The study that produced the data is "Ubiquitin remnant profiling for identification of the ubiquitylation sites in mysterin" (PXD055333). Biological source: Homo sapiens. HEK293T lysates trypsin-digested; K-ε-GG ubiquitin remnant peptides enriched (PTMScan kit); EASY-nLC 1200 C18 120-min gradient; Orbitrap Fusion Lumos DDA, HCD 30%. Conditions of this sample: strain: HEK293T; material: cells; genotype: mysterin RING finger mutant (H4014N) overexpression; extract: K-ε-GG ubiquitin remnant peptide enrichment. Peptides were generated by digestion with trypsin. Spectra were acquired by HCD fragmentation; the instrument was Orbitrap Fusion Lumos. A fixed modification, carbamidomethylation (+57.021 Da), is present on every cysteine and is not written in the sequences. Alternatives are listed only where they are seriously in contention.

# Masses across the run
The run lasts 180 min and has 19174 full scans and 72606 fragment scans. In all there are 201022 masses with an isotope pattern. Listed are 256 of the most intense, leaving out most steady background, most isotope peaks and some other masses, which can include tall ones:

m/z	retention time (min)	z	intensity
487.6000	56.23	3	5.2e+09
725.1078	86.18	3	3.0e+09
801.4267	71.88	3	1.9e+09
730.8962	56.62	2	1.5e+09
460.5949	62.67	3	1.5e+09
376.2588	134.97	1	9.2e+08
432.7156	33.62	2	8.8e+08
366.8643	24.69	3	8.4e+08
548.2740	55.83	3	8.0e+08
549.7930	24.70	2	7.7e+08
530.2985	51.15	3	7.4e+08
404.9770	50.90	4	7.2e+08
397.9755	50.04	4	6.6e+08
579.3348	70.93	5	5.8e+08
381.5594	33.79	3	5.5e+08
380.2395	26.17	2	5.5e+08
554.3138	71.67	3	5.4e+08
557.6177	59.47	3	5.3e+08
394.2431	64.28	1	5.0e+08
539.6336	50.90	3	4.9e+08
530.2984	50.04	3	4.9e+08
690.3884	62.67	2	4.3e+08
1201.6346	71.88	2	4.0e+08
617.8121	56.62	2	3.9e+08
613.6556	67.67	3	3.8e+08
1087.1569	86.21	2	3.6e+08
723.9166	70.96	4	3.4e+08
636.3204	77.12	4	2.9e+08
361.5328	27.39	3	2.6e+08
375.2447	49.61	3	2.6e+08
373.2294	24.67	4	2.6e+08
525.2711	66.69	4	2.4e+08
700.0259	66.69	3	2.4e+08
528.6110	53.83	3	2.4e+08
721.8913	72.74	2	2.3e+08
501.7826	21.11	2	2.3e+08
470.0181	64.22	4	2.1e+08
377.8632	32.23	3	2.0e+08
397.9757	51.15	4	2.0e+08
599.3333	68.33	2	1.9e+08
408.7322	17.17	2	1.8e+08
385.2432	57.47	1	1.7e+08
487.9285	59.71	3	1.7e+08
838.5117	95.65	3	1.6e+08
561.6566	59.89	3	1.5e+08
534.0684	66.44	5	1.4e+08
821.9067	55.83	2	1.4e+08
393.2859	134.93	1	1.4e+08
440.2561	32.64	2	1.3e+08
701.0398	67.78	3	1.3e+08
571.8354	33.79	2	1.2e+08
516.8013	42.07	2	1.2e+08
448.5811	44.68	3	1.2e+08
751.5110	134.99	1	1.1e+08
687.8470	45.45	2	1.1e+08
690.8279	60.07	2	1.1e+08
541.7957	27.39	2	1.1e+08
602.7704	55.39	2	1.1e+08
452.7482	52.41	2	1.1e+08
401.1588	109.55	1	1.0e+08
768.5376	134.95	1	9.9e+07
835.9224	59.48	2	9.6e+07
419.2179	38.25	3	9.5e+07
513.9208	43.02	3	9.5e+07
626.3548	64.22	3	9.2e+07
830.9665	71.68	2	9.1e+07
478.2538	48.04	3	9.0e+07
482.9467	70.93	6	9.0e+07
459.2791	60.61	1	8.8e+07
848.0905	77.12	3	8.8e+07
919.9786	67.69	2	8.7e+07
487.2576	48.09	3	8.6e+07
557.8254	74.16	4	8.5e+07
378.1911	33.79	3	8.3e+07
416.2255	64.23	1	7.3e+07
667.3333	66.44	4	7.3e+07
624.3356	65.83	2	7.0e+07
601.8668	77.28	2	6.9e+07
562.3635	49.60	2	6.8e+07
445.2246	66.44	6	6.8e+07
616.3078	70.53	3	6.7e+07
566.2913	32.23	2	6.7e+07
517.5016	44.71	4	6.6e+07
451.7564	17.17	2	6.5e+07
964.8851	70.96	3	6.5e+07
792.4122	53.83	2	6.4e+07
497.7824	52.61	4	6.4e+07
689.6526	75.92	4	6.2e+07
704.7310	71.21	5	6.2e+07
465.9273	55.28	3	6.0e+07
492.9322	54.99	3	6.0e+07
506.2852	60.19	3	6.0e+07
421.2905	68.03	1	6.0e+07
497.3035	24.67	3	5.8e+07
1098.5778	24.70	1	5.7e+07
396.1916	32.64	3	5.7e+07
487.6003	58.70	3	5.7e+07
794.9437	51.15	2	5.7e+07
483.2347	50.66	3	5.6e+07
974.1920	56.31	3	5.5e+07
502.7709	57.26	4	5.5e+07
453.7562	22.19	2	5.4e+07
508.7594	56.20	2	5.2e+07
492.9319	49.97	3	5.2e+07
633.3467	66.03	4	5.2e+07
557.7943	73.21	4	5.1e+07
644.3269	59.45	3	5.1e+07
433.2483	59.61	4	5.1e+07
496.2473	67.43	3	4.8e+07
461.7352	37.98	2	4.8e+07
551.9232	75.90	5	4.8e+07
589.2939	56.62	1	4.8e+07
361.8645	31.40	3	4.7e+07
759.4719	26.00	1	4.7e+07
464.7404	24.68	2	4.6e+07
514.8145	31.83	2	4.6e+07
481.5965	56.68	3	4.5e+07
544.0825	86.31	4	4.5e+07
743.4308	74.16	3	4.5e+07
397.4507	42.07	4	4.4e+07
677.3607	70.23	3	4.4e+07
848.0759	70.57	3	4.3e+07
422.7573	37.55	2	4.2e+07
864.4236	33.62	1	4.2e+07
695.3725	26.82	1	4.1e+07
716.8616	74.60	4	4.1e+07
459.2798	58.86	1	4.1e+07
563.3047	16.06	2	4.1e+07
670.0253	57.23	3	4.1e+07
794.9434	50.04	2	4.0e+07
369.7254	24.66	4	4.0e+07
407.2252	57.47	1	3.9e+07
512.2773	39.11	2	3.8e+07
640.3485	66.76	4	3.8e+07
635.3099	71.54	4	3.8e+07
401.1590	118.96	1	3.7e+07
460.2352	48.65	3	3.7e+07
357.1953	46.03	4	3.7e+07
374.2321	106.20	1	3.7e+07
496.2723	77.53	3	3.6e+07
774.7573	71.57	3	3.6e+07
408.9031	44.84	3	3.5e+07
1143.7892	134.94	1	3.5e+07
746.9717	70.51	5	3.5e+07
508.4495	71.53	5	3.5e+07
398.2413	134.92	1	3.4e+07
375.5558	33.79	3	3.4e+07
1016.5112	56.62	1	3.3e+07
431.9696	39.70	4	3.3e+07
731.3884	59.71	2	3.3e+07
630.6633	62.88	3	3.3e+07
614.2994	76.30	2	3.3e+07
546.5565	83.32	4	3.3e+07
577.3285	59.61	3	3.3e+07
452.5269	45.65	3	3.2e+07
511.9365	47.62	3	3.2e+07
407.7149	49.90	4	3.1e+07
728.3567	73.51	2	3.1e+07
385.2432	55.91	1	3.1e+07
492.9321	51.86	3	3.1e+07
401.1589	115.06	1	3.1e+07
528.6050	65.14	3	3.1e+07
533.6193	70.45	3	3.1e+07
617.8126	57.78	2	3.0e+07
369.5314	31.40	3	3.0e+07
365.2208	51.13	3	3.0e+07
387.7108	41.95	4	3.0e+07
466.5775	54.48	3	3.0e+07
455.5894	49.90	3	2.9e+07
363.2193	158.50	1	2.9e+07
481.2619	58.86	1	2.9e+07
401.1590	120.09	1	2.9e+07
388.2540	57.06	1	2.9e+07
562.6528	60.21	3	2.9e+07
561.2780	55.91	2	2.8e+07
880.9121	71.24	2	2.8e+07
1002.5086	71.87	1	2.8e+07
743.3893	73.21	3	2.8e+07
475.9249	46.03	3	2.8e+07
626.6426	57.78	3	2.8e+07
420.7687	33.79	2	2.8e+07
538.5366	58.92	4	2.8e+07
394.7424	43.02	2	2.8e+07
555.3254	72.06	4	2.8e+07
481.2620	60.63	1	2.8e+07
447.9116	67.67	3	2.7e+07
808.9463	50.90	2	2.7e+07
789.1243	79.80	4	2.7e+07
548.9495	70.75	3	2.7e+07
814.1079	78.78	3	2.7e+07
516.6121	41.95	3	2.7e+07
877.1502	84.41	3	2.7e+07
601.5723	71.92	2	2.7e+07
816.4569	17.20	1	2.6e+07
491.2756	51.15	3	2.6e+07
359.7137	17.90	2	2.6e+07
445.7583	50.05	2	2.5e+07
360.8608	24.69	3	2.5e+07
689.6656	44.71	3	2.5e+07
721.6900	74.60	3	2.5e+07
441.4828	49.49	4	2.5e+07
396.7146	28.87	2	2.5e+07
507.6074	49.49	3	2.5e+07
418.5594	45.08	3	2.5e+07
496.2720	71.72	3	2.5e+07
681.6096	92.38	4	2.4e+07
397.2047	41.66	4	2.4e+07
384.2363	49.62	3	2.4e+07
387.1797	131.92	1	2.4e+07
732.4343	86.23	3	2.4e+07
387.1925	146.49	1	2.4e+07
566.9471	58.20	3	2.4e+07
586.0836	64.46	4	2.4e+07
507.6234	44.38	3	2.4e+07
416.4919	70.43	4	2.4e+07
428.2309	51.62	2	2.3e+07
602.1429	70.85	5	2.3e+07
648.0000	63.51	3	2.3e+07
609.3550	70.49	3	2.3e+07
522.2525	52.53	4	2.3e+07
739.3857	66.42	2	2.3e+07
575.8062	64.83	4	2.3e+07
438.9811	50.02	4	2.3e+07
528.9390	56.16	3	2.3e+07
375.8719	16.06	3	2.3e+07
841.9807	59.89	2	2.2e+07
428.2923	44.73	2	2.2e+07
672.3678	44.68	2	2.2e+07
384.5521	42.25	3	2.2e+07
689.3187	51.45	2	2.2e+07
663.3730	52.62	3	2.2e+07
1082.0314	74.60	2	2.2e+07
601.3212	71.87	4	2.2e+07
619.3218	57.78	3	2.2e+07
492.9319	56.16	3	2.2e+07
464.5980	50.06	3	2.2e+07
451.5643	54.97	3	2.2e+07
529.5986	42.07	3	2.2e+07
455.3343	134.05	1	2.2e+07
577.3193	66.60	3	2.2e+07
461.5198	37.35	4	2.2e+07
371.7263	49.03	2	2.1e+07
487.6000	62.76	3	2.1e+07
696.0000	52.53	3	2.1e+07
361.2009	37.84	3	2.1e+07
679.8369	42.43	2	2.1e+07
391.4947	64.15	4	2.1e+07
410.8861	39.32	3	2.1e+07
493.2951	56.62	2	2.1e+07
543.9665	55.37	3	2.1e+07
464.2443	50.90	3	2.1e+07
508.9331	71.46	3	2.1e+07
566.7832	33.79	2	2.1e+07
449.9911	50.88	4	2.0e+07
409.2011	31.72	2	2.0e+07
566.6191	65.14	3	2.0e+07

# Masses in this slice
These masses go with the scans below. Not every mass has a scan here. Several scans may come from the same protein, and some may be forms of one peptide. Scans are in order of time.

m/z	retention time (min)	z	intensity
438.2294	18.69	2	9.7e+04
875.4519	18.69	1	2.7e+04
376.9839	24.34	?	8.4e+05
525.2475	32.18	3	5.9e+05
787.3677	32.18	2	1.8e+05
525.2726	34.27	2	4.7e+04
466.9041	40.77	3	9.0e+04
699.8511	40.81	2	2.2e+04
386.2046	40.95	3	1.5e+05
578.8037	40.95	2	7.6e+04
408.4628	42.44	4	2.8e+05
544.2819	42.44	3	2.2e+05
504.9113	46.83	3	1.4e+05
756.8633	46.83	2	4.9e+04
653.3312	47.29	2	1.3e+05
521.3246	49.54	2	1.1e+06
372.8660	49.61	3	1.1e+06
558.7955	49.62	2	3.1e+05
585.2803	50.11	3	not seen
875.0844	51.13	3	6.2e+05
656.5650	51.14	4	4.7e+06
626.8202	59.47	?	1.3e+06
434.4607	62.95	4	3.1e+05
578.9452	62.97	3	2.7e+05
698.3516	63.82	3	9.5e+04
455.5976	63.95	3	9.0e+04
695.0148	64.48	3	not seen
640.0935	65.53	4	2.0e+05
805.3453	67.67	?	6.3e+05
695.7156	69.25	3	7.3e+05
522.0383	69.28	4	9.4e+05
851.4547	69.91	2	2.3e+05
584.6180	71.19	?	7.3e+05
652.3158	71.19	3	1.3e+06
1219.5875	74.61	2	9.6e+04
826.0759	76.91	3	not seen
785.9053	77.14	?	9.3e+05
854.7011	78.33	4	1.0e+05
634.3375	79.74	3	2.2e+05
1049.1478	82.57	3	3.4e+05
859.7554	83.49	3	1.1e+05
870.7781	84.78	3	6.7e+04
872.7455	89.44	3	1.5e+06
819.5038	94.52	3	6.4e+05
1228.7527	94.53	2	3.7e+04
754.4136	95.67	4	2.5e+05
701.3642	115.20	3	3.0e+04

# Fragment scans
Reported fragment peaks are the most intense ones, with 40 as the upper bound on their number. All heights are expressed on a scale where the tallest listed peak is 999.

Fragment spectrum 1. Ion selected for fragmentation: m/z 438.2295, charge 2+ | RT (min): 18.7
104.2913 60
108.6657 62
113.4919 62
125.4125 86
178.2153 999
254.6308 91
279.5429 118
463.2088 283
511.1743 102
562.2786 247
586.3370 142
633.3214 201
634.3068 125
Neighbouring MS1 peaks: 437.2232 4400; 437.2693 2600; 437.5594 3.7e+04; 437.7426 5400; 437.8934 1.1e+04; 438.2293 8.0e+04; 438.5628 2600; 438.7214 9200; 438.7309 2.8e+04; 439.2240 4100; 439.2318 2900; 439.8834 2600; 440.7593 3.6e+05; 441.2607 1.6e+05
Candidate sequences:
#1 K(+114.04)AVGACR	0.99
From: RNA-binding protein FXR1 (FXR1, P51114)
Peak annotations:
ion	m/z
y4+	463.2088
y5+	562.2786
y6+	633.3214

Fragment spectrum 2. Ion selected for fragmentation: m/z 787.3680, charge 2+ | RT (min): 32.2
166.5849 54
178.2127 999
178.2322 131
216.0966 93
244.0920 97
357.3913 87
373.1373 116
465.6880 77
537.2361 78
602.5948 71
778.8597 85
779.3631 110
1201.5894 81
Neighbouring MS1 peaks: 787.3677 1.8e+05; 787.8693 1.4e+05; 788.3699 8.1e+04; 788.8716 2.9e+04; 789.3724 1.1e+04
Candidate sequences:
#1 NEEATK(+114.04)HLECTK	0.90
From: RNA-binding protein FXR1 (FXR1, P51114)
Peak annotations:
ion	m/z
a2+	216.0966
b2+	244.0920
b3+	373.1373
y4+	537.2361
precursor-NH3++	778.8597
precursor-NH3++ isotope	779.3631
y9+	1201.5894

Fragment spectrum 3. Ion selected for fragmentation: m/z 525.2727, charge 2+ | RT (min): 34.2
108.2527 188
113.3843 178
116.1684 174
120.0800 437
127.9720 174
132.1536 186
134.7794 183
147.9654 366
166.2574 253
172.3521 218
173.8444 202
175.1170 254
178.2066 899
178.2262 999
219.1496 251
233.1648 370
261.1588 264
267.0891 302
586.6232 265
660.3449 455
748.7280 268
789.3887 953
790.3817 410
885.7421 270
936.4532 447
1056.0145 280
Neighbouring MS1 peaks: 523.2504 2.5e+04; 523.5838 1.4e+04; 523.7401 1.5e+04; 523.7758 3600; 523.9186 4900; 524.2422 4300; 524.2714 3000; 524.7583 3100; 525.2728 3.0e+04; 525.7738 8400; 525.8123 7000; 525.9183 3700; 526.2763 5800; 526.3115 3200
Candidate sequences:
#1 IFEQK(+114.04)DR	0.98
From: Eukaryotic translation initiation factor 3 subunit B (EIF3B, P55884)
Peak annotations:
ion	m/z
F immonium	120.0800
y1+	175.1170
a2+	233.1648
b2+	261.1588
y4+	660.3449
y5+	789.3887
y6+	936.4532

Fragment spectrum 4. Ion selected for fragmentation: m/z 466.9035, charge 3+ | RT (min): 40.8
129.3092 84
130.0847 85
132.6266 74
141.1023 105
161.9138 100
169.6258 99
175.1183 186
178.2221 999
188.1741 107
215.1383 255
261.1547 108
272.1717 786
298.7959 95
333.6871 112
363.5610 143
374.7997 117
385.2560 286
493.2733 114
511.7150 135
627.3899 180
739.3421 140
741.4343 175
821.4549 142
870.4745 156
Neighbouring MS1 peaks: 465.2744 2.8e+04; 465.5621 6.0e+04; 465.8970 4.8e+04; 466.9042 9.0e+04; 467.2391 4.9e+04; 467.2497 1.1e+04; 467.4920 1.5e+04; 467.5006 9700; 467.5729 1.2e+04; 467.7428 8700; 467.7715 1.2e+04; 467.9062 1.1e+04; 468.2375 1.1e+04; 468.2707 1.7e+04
Candidate sequences:
#1 IEGDNENK(+114.04)LPR	0.99
From: RNA-binding protein FXR1 (FXR1, P51114)
Peak annotations:
ion	m/z
y1+	175.1183
a2+	215.1383
y2+	272.1717
y3+	385.2560
y4+	627.3899
y5+	741.4343
y6+	870.4745

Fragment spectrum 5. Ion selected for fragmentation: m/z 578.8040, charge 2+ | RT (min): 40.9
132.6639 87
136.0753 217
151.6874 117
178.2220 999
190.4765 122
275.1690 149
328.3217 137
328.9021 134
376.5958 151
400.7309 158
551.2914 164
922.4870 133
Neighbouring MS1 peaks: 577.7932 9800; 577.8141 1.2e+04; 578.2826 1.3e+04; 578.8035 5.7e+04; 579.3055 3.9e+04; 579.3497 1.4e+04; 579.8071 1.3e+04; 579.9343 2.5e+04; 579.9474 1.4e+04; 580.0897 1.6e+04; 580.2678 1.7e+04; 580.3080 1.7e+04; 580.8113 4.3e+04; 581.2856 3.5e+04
Candidate sequences:
#1 YSK(+114.04)IFEQK	0.90
From: Eukaryotic translation initiation factor 3 subunit B (EIF3B, P55884)
Peak annotations:
ion	m/z
Y immonium	136.0753
y2+	275.1690
y4+	551.2914

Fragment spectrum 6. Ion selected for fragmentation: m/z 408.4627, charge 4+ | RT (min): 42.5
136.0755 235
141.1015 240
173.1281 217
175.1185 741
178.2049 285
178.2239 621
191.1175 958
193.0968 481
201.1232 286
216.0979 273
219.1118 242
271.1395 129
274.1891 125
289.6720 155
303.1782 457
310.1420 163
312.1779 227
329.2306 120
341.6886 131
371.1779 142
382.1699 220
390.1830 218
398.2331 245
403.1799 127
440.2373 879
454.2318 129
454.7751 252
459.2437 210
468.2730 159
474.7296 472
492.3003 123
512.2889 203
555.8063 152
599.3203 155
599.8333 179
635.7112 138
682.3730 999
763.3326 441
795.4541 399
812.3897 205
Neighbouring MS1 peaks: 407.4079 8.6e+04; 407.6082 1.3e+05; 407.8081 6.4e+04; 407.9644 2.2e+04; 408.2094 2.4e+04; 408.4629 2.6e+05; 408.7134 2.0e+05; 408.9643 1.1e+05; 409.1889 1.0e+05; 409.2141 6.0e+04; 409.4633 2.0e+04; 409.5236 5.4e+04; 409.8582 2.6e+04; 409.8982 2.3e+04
Candidate sequences:
#1 AFSQSSDLIK(+114.04)HQR	0.99
From: Zinc finger protein 768 (ZNF768, Q9H5H4)
Peak annotations:
ion	m/z
y1+	175.1185
a2+	191.1175
int(SQ)	216.0979
b2+	219.1118
y2+	303.1782
y4++	341.6886
y5++	398.2331
int(SSDL)	403.1799
y3+	440.2373
y6++	454.7751
y7++	512.2889
y8++	555.8063
y9++	599.3203
y4+	682.3730
y5+	795.4541

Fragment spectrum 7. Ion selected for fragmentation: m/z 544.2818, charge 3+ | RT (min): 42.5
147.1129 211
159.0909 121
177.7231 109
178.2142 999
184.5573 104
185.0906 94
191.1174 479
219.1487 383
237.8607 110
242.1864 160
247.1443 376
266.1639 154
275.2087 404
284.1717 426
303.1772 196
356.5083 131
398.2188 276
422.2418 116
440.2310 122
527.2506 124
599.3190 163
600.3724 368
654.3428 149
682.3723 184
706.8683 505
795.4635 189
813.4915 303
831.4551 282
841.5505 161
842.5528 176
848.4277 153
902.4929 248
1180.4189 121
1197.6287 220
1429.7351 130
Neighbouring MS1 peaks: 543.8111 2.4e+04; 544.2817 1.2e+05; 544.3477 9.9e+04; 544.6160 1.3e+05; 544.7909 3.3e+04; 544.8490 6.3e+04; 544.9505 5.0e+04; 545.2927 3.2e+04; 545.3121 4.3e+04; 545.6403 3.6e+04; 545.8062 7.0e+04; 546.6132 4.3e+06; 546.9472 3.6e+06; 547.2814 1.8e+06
The same neutral mass as scan 6, in a different charge state and at about the same time. Shared peaks include that scan's y2+, y3+, y4+, y5+ and y9++.
Candidate sequences:
#1 AFSQSSDLIK(+114.04)HQR	0.99
From: Zinc finger protein 768 (ZNF768, Q9H5H4)
Peak annotations:
ion	m/z
a2+	191.1174
y2+	303.1772
y3+	440.2310
y9++	599.3190
y10-H2O++	654.3428
y4+	682.3723
y11++	706.8683
y5+	795.4635
y9+	1197.6287

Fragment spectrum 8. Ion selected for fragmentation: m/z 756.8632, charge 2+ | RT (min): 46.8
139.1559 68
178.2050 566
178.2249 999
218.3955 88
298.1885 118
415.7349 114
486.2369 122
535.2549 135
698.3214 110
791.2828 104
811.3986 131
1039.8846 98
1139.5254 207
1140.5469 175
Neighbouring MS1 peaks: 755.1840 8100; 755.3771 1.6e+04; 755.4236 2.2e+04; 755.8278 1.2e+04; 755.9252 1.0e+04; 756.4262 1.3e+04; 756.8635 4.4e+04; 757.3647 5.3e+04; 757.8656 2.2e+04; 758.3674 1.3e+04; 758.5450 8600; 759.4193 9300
Candidate sequences:
#1 K(+114.04)MAQELYMEQK	0.90
From: Eukaryotic translation initiation factor 3 subunit B (EIF3B, P55884)
Peak annotations:
ion	m/z
y4+	535.2549
y5+	698.3214
y6+	811.3986
y9+	1139.5254

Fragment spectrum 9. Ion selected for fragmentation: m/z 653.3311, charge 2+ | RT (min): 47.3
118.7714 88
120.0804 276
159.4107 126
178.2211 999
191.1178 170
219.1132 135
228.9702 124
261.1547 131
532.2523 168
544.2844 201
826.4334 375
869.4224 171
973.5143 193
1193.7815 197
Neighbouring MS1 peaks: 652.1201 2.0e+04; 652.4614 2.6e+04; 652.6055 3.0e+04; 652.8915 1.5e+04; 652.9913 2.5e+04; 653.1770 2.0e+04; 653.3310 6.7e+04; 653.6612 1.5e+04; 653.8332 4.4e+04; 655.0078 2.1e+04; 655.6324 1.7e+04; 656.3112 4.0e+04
Candidate sequences:
#1 AFNSPK(+114.04)TGQNK	0.65
#2 AFNSPKTGQNK(+114.04)	0.25
Too few site-determining ions to place the modification firmly.
From: Myoneurin (MYNN, Q9NPC7)
Peak annotations, taking the likeliest candidate:
ion	m/z
F immonium	120.0804
a2+	191.1178
b2+	219.1132
y2+	261.1547
y9++	544.2844
y8+	973.5143

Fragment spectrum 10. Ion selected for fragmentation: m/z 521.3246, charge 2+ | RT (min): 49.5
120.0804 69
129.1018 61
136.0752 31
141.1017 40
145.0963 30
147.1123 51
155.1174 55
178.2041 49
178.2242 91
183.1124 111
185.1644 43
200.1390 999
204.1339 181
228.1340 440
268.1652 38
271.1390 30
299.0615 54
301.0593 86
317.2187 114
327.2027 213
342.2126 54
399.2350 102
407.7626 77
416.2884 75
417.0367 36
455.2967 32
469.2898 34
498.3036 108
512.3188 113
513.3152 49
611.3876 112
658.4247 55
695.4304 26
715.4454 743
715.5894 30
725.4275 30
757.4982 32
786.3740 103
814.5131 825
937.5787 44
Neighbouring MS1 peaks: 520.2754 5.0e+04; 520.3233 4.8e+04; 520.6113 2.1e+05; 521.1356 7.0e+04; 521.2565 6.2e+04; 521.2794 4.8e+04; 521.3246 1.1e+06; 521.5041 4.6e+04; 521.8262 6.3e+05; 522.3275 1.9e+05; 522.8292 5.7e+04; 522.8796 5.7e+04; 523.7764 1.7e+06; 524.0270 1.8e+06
Candidate sequences:
#1 NLVGK(+114.04)VIGK	0.99
From: RNA-binding protein FXR1 (FXR1, P51114) (or a close relative)
Peak annotations:
ion	m/z
y1-H2O+	129.1018
y1+	147.1123
a2+	200.1390
y2+	204.1339
b2+	228.1340
y3+	317.2187
b3+	327.2027
int(K(+114.04)V)	342.2126
int(VGK(+114.04))	399.2350
y7++	407.7626
y4+	416.2884
int(K(+114.04)VI)	455.2967
int(VGK(+114.04)V)	498.3036
precursor-H2O++	512.3188
y5+	658.4247
y6+	715.4454
b6+	725.4275
y7+	814.5131

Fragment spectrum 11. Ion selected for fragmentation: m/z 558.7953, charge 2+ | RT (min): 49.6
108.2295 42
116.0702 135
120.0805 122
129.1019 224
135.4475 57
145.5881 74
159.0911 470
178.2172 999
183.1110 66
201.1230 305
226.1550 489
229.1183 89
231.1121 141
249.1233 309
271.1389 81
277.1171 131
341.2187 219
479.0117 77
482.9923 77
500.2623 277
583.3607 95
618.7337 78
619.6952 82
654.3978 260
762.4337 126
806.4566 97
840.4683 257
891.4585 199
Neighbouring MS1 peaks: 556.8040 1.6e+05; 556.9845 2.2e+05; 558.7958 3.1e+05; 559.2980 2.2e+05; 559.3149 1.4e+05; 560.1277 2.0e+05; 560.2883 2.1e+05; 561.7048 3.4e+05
Candidate sequences:
#1 EFWAK(+114.04)PKP	0.95
From: HIG1 domain family member 1A, mitochondrial (HIGD1A, Q9Y241)
Peak annotations:
ion	m/z
y1+	116.0702
F immonium	120.0805
W immonium	159.0911
y2-H2O+	226.1550
a2+	249.1233
b2+	277.1171
y3+	341.2187
int(WAK(+114.04))	500.2623
y4+	583.3607
y5+	654.3978
y6+	840.4683

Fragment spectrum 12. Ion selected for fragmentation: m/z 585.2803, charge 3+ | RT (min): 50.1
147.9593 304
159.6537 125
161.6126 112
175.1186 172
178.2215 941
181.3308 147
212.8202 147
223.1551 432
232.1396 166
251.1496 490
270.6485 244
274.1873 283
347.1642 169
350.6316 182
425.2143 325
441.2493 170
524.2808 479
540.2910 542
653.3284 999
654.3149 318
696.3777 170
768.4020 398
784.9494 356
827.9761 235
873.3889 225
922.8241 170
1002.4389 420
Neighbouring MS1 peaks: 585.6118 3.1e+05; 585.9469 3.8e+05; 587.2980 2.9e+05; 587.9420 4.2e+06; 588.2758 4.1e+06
Candidate sequences:
#1 K(+114.04)EISEGDEVEVYSR	0.90
From: RNA-binding protein FXR1 (FXR1, P51114)
Peak annotations:
ion	m/z
y1+	175.1186
y3+	425.2143
y4+	524.2808
y5+	653.3284
b7+	873.3889
b8+	1002.4389

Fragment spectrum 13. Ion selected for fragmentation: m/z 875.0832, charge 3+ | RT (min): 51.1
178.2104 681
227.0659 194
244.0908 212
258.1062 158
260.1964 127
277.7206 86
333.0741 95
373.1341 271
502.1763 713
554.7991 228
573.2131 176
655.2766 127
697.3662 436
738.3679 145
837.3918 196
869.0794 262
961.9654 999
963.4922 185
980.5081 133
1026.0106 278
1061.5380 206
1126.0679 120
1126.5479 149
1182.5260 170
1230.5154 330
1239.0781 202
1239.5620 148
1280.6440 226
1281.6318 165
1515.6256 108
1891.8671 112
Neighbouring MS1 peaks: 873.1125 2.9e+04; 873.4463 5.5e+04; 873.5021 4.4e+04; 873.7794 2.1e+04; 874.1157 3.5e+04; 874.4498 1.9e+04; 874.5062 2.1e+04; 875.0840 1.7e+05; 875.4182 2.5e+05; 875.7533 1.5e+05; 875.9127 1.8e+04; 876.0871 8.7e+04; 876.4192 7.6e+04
Candidate sequences:
#1 (+42.01)-SDQEAKPSTEDLGDKK(+114.04)EGEYIK	0.85
#2 (+42.01)-SDQEAKPSTEDLGDK(+114.04)KEGEYIK	0.15
Too few site-determining ions to place the modification firmly.
From: Small ubiquitin-related modifier 1 (SUMO1, P63165)
Peak annotations, taking the likeliest candidate:
ion	m/z
b2-H2O+	227.0659
int(DQ)	244.0908
int(QE)	258.1062
y2+	260.1964
b3+	373.1341
b4+	502.1763
y8++	554.7991
b5+	573.2131
y11++	697.3662
y6+	738.3679
precursor-H2O+++	869.0794
y16++	961.9654
y7-NH3+	963.4922
y7+	980.5081
y17++	1026.0106
y18++	1061.5380
y19++	1126.0679
b20++	1182.5260
b11+	1230.5154
b21++	1239.0781
y10+	1280.6440
b14+	1515.6256

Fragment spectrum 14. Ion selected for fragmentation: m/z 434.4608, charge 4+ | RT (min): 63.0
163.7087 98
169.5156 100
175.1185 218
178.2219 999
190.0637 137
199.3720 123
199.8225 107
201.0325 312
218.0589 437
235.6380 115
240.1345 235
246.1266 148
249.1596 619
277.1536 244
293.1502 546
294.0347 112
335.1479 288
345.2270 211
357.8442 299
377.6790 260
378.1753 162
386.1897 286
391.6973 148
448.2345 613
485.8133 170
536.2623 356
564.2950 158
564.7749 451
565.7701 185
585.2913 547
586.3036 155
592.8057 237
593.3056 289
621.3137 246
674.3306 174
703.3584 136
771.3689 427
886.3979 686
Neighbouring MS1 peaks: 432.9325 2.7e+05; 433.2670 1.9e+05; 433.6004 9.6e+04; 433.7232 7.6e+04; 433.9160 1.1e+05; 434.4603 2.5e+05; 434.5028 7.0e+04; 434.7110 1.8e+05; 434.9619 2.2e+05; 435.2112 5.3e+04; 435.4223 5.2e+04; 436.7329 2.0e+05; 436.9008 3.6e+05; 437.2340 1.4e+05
Candidate sequences:
#1 GCLYLK(+114.04)DWHLCR	0.99
From: 2-oxoglutarate and iron-dependent oxygenase JMJD4 (JMJD4, Q9H9V9)
Peak annotations:
ion	m/z
y1+	175.1185
a2+	190.0637
b2+	218.0589
int(LY-CO)	249.1596
int(LY)	277.1536
y4++	293.1502
y2+	335.1479
y5-NH3++	377.6790
y5++	386.1897
y3+	448.2345
y7++	564.7749
y4+	585.2913
y8++	621.3137
y5+	771.3689
y6+	886.3979

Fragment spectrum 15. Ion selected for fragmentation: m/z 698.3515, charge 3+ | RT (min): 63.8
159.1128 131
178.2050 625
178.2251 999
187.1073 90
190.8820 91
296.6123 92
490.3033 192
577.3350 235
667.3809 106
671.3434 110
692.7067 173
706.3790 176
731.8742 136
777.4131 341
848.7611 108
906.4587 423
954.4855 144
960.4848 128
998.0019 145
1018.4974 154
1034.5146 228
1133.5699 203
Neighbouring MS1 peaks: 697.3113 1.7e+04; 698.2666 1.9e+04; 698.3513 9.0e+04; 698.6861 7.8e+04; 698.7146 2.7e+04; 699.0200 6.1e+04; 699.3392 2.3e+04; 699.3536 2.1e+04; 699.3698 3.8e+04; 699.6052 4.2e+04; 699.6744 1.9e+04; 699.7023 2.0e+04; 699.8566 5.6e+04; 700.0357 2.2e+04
Candidate sequences:
#1 VSDESLSK(+114.04)VQEAESPVFK	0.99
From: Sodium-dependent phosphate transporter 2 (SLC20A2, Q08357)
Peak annotations:
ion	m/z
a2+	159.1128
b2+	187.1073
y4+	490.3033
y5+	577.3350
y6+	706.3790
y12++	731.8742
y7+	777.4131
y8+	906.4587
y9+	1034.5146
y10+	1133.5699

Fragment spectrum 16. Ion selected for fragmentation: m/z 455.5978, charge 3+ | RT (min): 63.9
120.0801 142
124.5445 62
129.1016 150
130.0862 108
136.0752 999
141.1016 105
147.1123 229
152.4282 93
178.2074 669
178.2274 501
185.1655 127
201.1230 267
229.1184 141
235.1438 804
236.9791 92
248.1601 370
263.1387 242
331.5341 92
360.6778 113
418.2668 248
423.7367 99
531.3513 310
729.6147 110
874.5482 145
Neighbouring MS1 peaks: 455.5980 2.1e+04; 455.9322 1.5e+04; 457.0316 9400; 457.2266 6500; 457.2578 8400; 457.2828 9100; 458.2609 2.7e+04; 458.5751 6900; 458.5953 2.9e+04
Candidate sequences:
#1 YVDLTK(+114.04)LAVTK	0.99
From: Oxysterol-binding protein-related protein 11 (OSBPL11, Q9BXB4)
Peak annotations:
ion	m/z
y1-H2O+	129.1016
y1-NH3+	130.0862
Y immonium	136.0752
y1+	147.1123
y4-NH3++	201.1230
int(DL)	229.1184
a2+	235.1438
y2+	248.1601
b2+	263.1387
y4+	418.2668
y5+	531.3513

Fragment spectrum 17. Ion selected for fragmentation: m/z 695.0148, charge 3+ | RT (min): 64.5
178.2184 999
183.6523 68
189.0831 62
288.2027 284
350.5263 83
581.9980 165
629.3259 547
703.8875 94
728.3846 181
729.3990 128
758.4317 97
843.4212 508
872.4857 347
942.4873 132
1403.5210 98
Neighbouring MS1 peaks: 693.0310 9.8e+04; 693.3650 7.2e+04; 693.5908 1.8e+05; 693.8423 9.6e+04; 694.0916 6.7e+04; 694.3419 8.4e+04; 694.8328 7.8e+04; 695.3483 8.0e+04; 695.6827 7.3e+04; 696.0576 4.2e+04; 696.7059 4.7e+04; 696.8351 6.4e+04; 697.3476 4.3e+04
Candidate sequences:
#1 KNTFFK(+114.04)CTVDVPEDLR	0.45
#2 K(+114.04)NTFFKCTVDVPEDLR	0.45
Too few site-determining ions to place the modification firmly.
From: RNA-binding protein FXR1 (FXR1, P51114)
Peak annotations, taking the likeliest candidate:
ion	m/z
y2+	288.2027
y5+	629.3259
y6+	728.3846
y7+	843.4212
y8+	942.4873

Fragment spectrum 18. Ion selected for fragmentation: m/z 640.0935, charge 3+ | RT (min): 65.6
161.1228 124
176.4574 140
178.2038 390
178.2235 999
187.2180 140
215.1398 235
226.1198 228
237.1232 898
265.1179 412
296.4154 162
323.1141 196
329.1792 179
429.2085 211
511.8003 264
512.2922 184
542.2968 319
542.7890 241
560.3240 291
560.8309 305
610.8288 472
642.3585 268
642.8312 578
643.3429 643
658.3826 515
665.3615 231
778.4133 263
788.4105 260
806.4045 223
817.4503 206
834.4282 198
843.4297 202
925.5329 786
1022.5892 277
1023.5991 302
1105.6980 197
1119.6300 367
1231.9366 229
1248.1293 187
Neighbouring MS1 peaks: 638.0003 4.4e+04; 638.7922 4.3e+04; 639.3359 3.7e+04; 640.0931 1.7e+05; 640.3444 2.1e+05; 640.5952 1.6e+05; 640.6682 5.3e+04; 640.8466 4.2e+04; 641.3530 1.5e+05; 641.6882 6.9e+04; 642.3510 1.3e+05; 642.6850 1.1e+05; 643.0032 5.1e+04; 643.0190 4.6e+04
Candidate sequences: none found

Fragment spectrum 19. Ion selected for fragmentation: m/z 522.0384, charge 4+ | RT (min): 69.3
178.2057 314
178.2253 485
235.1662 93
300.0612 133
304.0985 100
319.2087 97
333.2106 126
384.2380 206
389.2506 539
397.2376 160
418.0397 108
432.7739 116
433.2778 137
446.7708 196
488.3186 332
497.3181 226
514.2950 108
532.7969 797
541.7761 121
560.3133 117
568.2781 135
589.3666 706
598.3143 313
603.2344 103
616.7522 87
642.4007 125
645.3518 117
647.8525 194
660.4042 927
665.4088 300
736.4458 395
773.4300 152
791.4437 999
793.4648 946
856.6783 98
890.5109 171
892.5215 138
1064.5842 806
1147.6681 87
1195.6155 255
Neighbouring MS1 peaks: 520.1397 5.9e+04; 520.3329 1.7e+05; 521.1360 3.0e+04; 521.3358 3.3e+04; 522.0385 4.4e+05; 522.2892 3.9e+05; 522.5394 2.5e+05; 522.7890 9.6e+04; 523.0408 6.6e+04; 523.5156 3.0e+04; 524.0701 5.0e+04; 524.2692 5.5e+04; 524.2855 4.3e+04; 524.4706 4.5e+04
Candidate sequences:
#1 LNRLPAAGVGDMVMATVK(+114.04)K	0.99
From: Large ribosomal subunit protein uL14 (RPL23, P62829)
Peak annotations:
ion	m/z
int(GDM)	304.0985
b6++	333.2106
b3+	384.2380
y2+	389.2506
b8++	397.2376
b9++	446.7708
y3+	488.3186
b4+	497.3181
int(ATVK(+114.04))	514.2950
b11++	532.7969
y4+	589.3666
b12++	598.3143
b13++	647.8525
y5+	660.4042
b6+	665.4088
b7+	736.4458
y6-H2O+	773.4300
y6+	791.4437
b8+	793.4648
y7+	890.5109
b11+	1064.5842
b12+	1195.6155

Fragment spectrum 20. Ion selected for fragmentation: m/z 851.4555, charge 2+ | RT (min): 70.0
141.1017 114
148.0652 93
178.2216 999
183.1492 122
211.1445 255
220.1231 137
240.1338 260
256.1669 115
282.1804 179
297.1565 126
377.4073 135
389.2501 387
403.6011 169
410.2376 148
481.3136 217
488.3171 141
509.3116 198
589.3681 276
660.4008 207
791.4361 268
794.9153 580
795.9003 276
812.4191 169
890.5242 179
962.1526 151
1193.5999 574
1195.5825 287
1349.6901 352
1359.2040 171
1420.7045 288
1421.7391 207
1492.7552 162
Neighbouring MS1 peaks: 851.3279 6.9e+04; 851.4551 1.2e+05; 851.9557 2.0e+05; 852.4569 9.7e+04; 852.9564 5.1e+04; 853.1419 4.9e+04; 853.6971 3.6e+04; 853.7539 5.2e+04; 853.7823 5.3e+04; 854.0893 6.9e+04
Compared with scan 19, the neutral mass is about 383.23 Da lighter. Shared peaks include scan 19's y2+, y3+, y4+, y5+, y6+ and y7+. Shifted by that mass: scan 19's b6+ to 282.1804 (b3+ here), b8+ to 410.2376 (b5+ here).
Candidate sequences:
#1 LPAAGVGDMVMATVK(+114.04)K	0.95
From: Large ribosomal subunit protein uL14 (RPL23, P62829)
Peak annotations:
ion	m/z
a2+	183.1492
b2+	211.1445
int(PAA)	240.1338
b3+	282.1804
int(PAAG)	297.1565
y2+	389.2501
b5+	410.2376
a6+	481.3136
y3+	488.3171
b6+	509.3116
y4+	589.3681
y5+	660.4008
y6+	791.4361
y15++	794.9153
y7+	890.5242
y10+	1193.5999
y12+	1349.6901
y13+	1420.7045

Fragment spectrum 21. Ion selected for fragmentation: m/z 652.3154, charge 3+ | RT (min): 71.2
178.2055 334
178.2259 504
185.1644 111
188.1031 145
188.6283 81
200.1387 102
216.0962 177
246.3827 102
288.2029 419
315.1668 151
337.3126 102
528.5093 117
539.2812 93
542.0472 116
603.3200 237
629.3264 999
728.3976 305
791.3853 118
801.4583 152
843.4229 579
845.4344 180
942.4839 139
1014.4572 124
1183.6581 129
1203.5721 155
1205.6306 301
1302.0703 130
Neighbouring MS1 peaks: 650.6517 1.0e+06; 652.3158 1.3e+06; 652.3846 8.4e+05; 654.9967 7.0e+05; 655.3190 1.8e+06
Candidate sequences:
#1 NTFFK(+114.04)CTVDVPEDLR	0.99
From: RNA-binding protein FXR1 (FXR1, P51114)
Peak annotations:
ion	m/z
a2+	188.1031
b2+	216.0962
y2+	288.2029
y5++	315.1668
y5+	629.3264
y6+	728.3976
y7+	843.4229
y8+	942.4839
y10+	1203.5721

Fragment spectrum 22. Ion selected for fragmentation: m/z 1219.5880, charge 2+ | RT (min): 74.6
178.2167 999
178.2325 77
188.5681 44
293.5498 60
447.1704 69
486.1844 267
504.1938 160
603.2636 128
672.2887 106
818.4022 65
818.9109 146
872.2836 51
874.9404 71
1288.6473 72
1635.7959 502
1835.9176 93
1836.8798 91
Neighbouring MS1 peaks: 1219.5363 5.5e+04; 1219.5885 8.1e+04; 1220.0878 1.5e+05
Candidate sequences:
#1 (+42.01)-STDTGVSLPSYEEDQGSK(+114.04)LIR	0.90
From: HIG1 domain family member 1A, mitochondrial (HIGD1A, Q9Y241)
Peak annotations:
ion	m/z
b4+	447.1704
b5-H2O+	486.1844
b5+	504.1938
b6+	603.2636
b7-H2O+	672.2887
y13++	818.4022
y14++	874.9404
y10+	1288.6473
y13+	1635.7959
y15+	1835.9176

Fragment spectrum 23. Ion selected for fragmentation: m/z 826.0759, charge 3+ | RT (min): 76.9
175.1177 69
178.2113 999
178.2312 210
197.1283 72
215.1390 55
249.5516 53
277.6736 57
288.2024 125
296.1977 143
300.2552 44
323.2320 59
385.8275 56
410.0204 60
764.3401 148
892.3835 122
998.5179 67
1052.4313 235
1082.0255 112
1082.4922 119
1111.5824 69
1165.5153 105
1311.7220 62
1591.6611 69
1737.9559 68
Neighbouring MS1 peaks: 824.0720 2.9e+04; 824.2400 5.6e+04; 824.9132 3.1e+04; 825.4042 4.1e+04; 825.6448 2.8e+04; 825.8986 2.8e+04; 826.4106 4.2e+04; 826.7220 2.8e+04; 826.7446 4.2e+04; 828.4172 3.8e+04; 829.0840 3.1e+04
Candidate sequences:
#1 ITVPDK(+114.04)TSLELLCQGCSGDIR	0.90
From: Cell cycle checkpoint protein RAD17 (RAD17, O75943)
Peak annotations:
ion	m/z
y1+	175.1177
b2-H2O+	197.1283
b2+	215.1390
y2+	288.2024
b3-H2O+	296.1977
y7+	764.3401
y8+	892.3835
y9+	1052.4313
y18++	1082.0255
y10+	1165.5153
b11+	1311.7220

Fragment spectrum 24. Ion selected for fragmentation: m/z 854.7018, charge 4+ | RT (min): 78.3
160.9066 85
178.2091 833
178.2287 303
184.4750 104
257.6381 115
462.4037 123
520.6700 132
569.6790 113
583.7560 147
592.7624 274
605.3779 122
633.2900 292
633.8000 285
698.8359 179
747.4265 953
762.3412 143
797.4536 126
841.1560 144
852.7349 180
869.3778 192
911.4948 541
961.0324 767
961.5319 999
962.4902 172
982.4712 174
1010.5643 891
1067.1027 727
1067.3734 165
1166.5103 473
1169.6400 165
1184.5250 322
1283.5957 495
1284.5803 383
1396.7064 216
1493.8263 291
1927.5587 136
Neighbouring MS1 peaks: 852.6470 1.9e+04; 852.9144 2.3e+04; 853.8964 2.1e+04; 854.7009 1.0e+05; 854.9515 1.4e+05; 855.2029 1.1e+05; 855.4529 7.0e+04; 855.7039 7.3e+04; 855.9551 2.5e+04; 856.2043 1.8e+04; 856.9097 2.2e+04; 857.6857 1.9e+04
Candidate sequences:
#1 DRPQEADGIDSVIVVDNVPQVGPDRLEK(+114.04)LK	0.70
#2 DRPQEADGIDSVIVVDNVPQVGPDRLEKLK(+114.04)	0.15
Too few site-determining ions to place the modification firmly.
From: Eukaryotic translation initiation factor 3 subunit B (EIF3B, P55884)
Peak annotations, taking the likeliest candidate:
ion	m/z
b11-H2O++	583.7560
b11++	592.7624
b12-H2O++	633.2900
b13++	698.8359
y12++	747.4265
b8+	869.3778
y15++	911.4948
y16++	961.0324
y16++ isotope	961.5319
b9+	982.4712
y17++	1010.5643
y18++	1067.1027
b11-H2O+	1166.5103
b11+	1184.5250
b12+	1283.5957
y12+	1493.8263

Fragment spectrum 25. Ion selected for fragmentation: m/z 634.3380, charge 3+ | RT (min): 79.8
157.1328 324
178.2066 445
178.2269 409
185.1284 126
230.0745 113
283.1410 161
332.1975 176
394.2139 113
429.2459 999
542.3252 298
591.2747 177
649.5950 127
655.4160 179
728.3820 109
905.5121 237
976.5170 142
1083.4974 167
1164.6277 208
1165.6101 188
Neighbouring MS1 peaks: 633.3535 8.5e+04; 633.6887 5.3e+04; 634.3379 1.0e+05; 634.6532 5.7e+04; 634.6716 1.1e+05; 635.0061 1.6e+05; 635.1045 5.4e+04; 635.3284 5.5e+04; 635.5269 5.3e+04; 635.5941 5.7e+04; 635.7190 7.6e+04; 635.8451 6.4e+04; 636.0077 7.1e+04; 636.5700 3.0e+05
Candidate sequences:
#1 ALFYK(+114.04)GMASYLLPGQK	0.90
From: Constitutive coactivator of peroxisome proliferator-activated receptor gamma (FAM120B, Q96EK7)
Peak annotations:
ion	m/z
a2+	157.1328
b2+	185.1284
int(PGQ)	283.1410
b3+	332.1975
y4+	429.2459
y5+	542.3252
y6+	655.4160
y8+	905.5121

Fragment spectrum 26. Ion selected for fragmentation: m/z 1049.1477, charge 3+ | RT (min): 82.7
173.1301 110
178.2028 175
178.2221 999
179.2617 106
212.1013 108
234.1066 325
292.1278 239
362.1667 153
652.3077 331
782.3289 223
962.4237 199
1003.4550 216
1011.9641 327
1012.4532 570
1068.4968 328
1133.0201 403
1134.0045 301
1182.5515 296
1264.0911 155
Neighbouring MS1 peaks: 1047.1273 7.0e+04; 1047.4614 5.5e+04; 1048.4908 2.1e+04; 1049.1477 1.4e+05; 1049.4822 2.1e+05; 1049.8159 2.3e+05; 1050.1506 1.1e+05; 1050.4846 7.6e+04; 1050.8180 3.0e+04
Candidate sequences:
#1 IADNHTPK(+114.04)ELGMEEEDVIEVYQEQTGG	0.90
From: Small ubiquitin-related modifier 1 (SUMO1, P63165)
Peak annotations:
ion	m/z
y3+	234.1066
int(YQ)	292.1278
y4+	362.1667
b6+	652.3077
y7+	782.3289
b16++	962.4237
b17-NH3++	1003.4550
b17++	1011.9641
b18++	1068.4968
b19++	1133.0201
b20++	1182.5515
b21++	1264.0911

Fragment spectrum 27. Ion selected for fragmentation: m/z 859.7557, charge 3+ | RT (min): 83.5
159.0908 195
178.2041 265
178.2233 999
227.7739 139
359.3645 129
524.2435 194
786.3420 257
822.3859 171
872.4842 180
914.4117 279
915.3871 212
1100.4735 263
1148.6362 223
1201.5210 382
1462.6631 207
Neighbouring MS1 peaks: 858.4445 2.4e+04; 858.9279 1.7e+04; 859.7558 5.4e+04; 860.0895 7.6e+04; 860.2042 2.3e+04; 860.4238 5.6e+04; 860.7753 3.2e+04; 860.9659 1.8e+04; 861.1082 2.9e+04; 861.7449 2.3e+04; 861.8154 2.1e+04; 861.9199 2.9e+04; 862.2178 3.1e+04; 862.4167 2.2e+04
Candidate sequences:
#1 AVFQTQQAK(+114.04)FLTWQFDGEYR	0.90
From: Mitochondrial import receptor subunit TOM40B (TOMM40L, Q969M1)
Peak annotations:
ion	m/z
W immonium	159.0908
y4+	524.2435
y6+	786.3420
y8+	1100.4735
y9+	1201.5210

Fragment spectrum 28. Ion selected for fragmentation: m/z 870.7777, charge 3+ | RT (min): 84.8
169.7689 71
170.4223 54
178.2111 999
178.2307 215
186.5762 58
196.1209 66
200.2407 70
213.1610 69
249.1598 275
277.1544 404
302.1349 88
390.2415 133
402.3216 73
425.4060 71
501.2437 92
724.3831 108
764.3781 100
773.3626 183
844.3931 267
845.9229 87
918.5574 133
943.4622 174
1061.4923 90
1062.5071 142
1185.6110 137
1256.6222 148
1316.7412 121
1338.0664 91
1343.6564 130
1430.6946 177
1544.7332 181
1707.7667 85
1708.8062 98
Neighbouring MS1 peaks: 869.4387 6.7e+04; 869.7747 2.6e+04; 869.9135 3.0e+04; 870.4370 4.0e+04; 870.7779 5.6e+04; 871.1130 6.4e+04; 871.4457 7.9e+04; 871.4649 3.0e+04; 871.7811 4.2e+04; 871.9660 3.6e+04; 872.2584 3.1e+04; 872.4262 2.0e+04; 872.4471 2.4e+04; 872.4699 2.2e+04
Candidate sequences:
#1 LYLVSDVLYNSSAK(+114.04)VANASYYR	0.99
From: U2 snRNP-associated SURP motif-containing protein (U2SURP, O15042)
Peak annotations:
ion	m/z
int(LV)	213.1610
a2+	249.1598
b2+	277.1544
int(VSD)	302.1349
b3+	390.2415
y3+	501.2437
y13-NH3++	764.3781
y6+	773.3626
y7+	844.3931
y8+	943.4622
y9+	1185.6110
y10+	1256.6222
y11+	1343.6564
y12+	1430.6946
y13+	1544.7332

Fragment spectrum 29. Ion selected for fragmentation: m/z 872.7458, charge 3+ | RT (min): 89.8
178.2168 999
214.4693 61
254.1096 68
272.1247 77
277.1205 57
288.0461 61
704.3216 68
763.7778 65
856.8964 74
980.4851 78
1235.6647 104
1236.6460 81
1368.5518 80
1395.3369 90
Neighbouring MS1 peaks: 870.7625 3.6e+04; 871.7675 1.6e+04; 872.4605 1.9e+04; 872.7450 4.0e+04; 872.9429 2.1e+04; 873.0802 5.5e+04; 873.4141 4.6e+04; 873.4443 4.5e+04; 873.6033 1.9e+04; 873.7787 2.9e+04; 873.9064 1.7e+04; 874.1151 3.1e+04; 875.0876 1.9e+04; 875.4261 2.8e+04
Candidate sequences:
#1 LNDVFDPDSTQVHMISAAMAGHFL	0.35
From: Isoform 2 of Solute carrier family 25 member 36 (SLC25A36, Q96CQ1-2), if the peptide is right
Peak annotations:
ion	m/z
b6+	704.3216
b15++	856.8964

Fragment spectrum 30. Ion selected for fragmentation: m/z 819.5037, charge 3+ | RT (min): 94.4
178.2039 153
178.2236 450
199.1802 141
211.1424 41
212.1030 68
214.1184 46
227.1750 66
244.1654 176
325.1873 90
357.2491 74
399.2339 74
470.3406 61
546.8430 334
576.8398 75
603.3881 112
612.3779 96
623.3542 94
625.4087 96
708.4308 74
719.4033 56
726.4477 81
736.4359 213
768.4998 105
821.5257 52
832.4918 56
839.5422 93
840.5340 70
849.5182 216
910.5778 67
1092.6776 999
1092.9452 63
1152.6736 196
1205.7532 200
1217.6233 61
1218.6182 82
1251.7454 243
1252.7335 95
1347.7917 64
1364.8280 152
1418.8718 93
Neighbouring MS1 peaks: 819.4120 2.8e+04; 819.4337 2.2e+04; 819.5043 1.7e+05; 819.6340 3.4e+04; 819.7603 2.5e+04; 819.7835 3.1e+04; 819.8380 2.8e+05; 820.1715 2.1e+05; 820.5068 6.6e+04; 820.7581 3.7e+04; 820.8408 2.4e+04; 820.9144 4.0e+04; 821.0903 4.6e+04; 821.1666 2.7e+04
Candidate sequences:
#1 LLGK(+114.04)VTIAQGGVLPNIQAVLLPK	0.99
From: Histone H2A type 1-D (H2AC7, P20671) (or a close relative)
Peak annotations:
ion	m/z
a2+	199.1802
int(LP)	211.1424
int(PN)	212.1030
int(GGV)	214.1184
b2+	227.1750
y2+	244.1654
int(LPN)	325.1873
y3+	357.2491
int(GK(+114.04)V)	399.2339
y4+	470.3406
y10++	546.8430
b11++	576.8398
y11++	603.3881
int(PNIQAV)	623.3542
b5+	625.4087
b6-H2O+	708.4308
b6+	726.4477
y7+	768.4998
b7-H2O+	821.5257
b7+	839.5422
b8+	910.5778
y10+	1092.6776
b11+	1152.6736
y11+	1205.7532
b12+	1251.7454
b13-NH3+	1347.7917
b13+	1364.8280
y14+	1418.8718

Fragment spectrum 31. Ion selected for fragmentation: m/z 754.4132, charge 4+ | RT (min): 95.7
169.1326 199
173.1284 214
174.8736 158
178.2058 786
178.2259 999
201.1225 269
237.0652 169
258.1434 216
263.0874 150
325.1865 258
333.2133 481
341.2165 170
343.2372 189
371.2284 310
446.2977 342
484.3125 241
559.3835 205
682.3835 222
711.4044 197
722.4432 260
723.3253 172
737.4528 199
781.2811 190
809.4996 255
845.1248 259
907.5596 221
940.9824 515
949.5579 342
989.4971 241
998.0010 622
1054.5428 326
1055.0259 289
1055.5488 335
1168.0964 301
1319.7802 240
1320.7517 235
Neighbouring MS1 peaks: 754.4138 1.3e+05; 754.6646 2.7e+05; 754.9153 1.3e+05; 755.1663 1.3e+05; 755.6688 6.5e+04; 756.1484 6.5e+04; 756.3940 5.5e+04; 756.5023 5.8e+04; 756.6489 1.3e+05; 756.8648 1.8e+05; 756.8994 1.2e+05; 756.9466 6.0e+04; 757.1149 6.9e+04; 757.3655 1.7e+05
Candidate sequences:
#1 ISLGLPVGAVINCADNTGAK(+114.04)NLYIISVK	0.99
From: Large ribosomal subunit protein uL14 (RPL23, P62829)
Peak annotations:
ion	m/z
a2+	173.1284
b2+	201.1225
int(SLG)	258.1434
int(PVGA)	325.1865
y3+	333.2133
int(GAVI)	341.2165
b4+	371.2284
y4+	446.2977
b5+	484.3125
y5+	559.3835
y6+	722.4432
b8+	737.4528
b10+	907.5596
y16++	940.9824
y17-NH3++	989.4971
y17++	998.0010
y18++	1054.5428
y21++	1168.0964
y11+	1319.7802

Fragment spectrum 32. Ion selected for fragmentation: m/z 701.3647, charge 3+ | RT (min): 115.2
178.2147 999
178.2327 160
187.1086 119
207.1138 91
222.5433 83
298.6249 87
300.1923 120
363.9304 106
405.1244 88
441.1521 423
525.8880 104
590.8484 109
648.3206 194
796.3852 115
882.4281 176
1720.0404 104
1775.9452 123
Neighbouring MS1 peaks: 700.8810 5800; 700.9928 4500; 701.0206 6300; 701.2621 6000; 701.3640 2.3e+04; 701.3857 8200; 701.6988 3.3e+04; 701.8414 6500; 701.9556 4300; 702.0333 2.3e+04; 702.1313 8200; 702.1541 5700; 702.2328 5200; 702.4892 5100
Candidate sequences:
#1 SVLFQIFSQGISFPSWMK	0.60
From: Inactive ubiquitin thioesterase OTULINL (OTULINL, Q9NUU6), if the peptide is right
Peak annotations:
ion	m/z
b2+	187.1086
b3+	300.1923
y5+	648.3206
y7+	882.4281

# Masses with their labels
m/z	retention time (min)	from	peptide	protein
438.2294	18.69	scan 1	K(+114.04)AVGACR	FXR1
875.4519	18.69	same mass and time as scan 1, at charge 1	K(+114.04)AVGACR	FXR1
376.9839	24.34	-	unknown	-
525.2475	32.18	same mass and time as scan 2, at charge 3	NEEATK(+114.04)HLECTK	FXR1
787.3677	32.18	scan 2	NEEATK(+114.04)HLECTK	FXR1
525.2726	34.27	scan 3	IFEQK(+114.04)DR	EIF3B
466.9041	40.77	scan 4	IEGDNENK(+114.04)LPR	FXR1
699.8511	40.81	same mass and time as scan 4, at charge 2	IEGDNENK(+114.04)LPR	FXR1
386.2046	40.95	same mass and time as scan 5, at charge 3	YSK(+114.04)IFEQK	EIF3B
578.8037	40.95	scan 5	YSK(+114.04)IFEQK	EIF3B
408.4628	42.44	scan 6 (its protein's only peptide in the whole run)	AFSQSSDLIK(+114.04)HQR	ZNF768 (rests on one peptide)
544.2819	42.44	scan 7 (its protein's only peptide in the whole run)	AFSQSSDLIK(+114.04)HQR	ZNF768 (rests on one peptide)
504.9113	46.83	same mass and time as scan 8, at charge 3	K(+114.04)MAQELYMEQK	EIF3B
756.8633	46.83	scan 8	K(+114.04)MAQELYMEQK	EIF3B
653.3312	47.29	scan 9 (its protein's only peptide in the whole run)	AFNSPK(+114.04)TGQNK (site uncertain)	MYNN (rests on one peptide)
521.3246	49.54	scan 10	NLVGK(+114.04)VIGK	FXR1 (or a close relative)
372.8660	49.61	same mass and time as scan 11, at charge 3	EFWAK(+114.04)PKP	HIGD1A
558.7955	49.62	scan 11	EFWAK(+114.04)PKP	HIGD1A
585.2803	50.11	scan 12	K(+114.04)EISEGDEVEVYSR	FXR1
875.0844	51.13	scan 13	(+42.01)-SDQEAKPSTEDLGDKK(+114.04)EGEYIK (site uncertain)	SUMO1
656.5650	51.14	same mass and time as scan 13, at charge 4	(+42.01)-SDQEAKPSTEDLGDKK(+114.04)EGEYIK (site uncertain)	SUMO1
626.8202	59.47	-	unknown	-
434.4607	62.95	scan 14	GCLYLK(+114.04)DWHLCR	JMJD4
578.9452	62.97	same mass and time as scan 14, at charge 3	GCLYLK(+114.04)DWHLCR	JMJD4
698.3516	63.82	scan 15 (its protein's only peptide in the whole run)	VSDESLSK(+114.04)VQEAESPVFK	SLC20A2 (rests on one peptide)
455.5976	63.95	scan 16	YVDLTK(+114.04)LAVTK	OSBPL11
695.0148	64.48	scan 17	KNTFFK(+114.04)CTVDVPEDLR (site uncertain)	FXR1
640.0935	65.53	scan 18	unknown	-
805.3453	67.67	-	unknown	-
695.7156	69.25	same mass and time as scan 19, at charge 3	LNRLPAAGVGDMVMATVK(+114.04)K	RPL23
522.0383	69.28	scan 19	LNRLPAAGVGDMVMATVK(+114.04)K	RPL23
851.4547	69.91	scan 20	LPAAGVGDMVMATVK(+114.04)K	RPL23
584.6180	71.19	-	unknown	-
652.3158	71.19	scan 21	NTFFK(+114.04)CTVDVPEDLR	FXR1
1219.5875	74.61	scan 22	(+42.01)-STDTGVSLPSYEEDQGSK(+114.04)LIR	HIGD1A
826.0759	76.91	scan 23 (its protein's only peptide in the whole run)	ITVPDK(+114.04)TSLELLCQGCSGDIR	RAD17 (rests on one peptide)
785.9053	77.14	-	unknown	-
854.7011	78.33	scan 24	DRPQEADGIDSVIVVDNVPQVGPDRLEK(+114.04)LK (site uncertain)	EIF3B
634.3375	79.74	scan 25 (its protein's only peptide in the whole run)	ALFYK(+114.04)GMASYLLPGQK	FAM120B (rests on one peptide)
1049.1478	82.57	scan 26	IADNHTPK(+114.04)ELGMEEEDVIEVYQEQTGG	SUMO1
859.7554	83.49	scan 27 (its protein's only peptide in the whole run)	AVFQTQQAK(+114.04)FLTWQFDGEYR	TOMM40L (rests on one peptide)
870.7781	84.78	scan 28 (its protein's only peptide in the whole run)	LYLVSDVLYNSSAK(+114.04)VANASYYR	U2SURP (rests on one peptide)
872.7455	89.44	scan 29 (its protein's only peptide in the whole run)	LNDVFDPDSTQVHMISAAMAGHFL (only a guess)	SLC25A36, if the peptide is right (rests on one peptide)
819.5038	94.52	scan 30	LLGK(+114.04)VTIAQGGVLPNIQAVLLPK	H2AC7 (or a close relative)
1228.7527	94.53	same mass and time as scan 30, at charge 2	LLGK(+114.04)VTIAQGGVLPNIQAVLLPK	H2AC7 (or a close relative)
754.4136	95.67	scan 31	ISLGLPVGAVINCADNTGAK(+114.04)NLYIISVK	RPL23
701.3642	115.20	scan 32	SVLFQIFSQGISFPSWMK (uncertain)	OTULINL, if the peptide is right

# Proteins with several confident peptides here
- Scans 1, 2, 4, 10, 12, 17 and 21: 7 peptides of RNA-binding protein FXR1 (FXR1, P51114). These scans cover residues 57-70, 123-138, 152-158, 202-213, 291-299 and 318-328 of its 621 residues. 1 of the peptides could also come from a close relative.
- Scans 3, 5, 8 and 24: 4 peptides of Eukaryotic translation initiation factor 3 subunit B (EIF3B, P55884). These scans cover residues 175-204, 727-736 and 762-772 of its 814 residues.
- Scans 11 and 22: 2 peptides of HIG1 domain family member 1A, mitochondrial (HIGD1A, Q9Y241). These scans cover residues 2-22 and 86-93 of its 93 residues.
- Scans 13 and 26: 2 peptides of Small ubiquitin-related modifier 1 (SUMO1, P63165). These scans cover residues 2-23 and 71-97 of its 101 residues.
- Scans 19, 20 and 31: 3 peptides of Large ribosomal subunit protein uL14 (RPL23, P62829). These scans cover residues 16-43 and 49-67 of its 140 residues.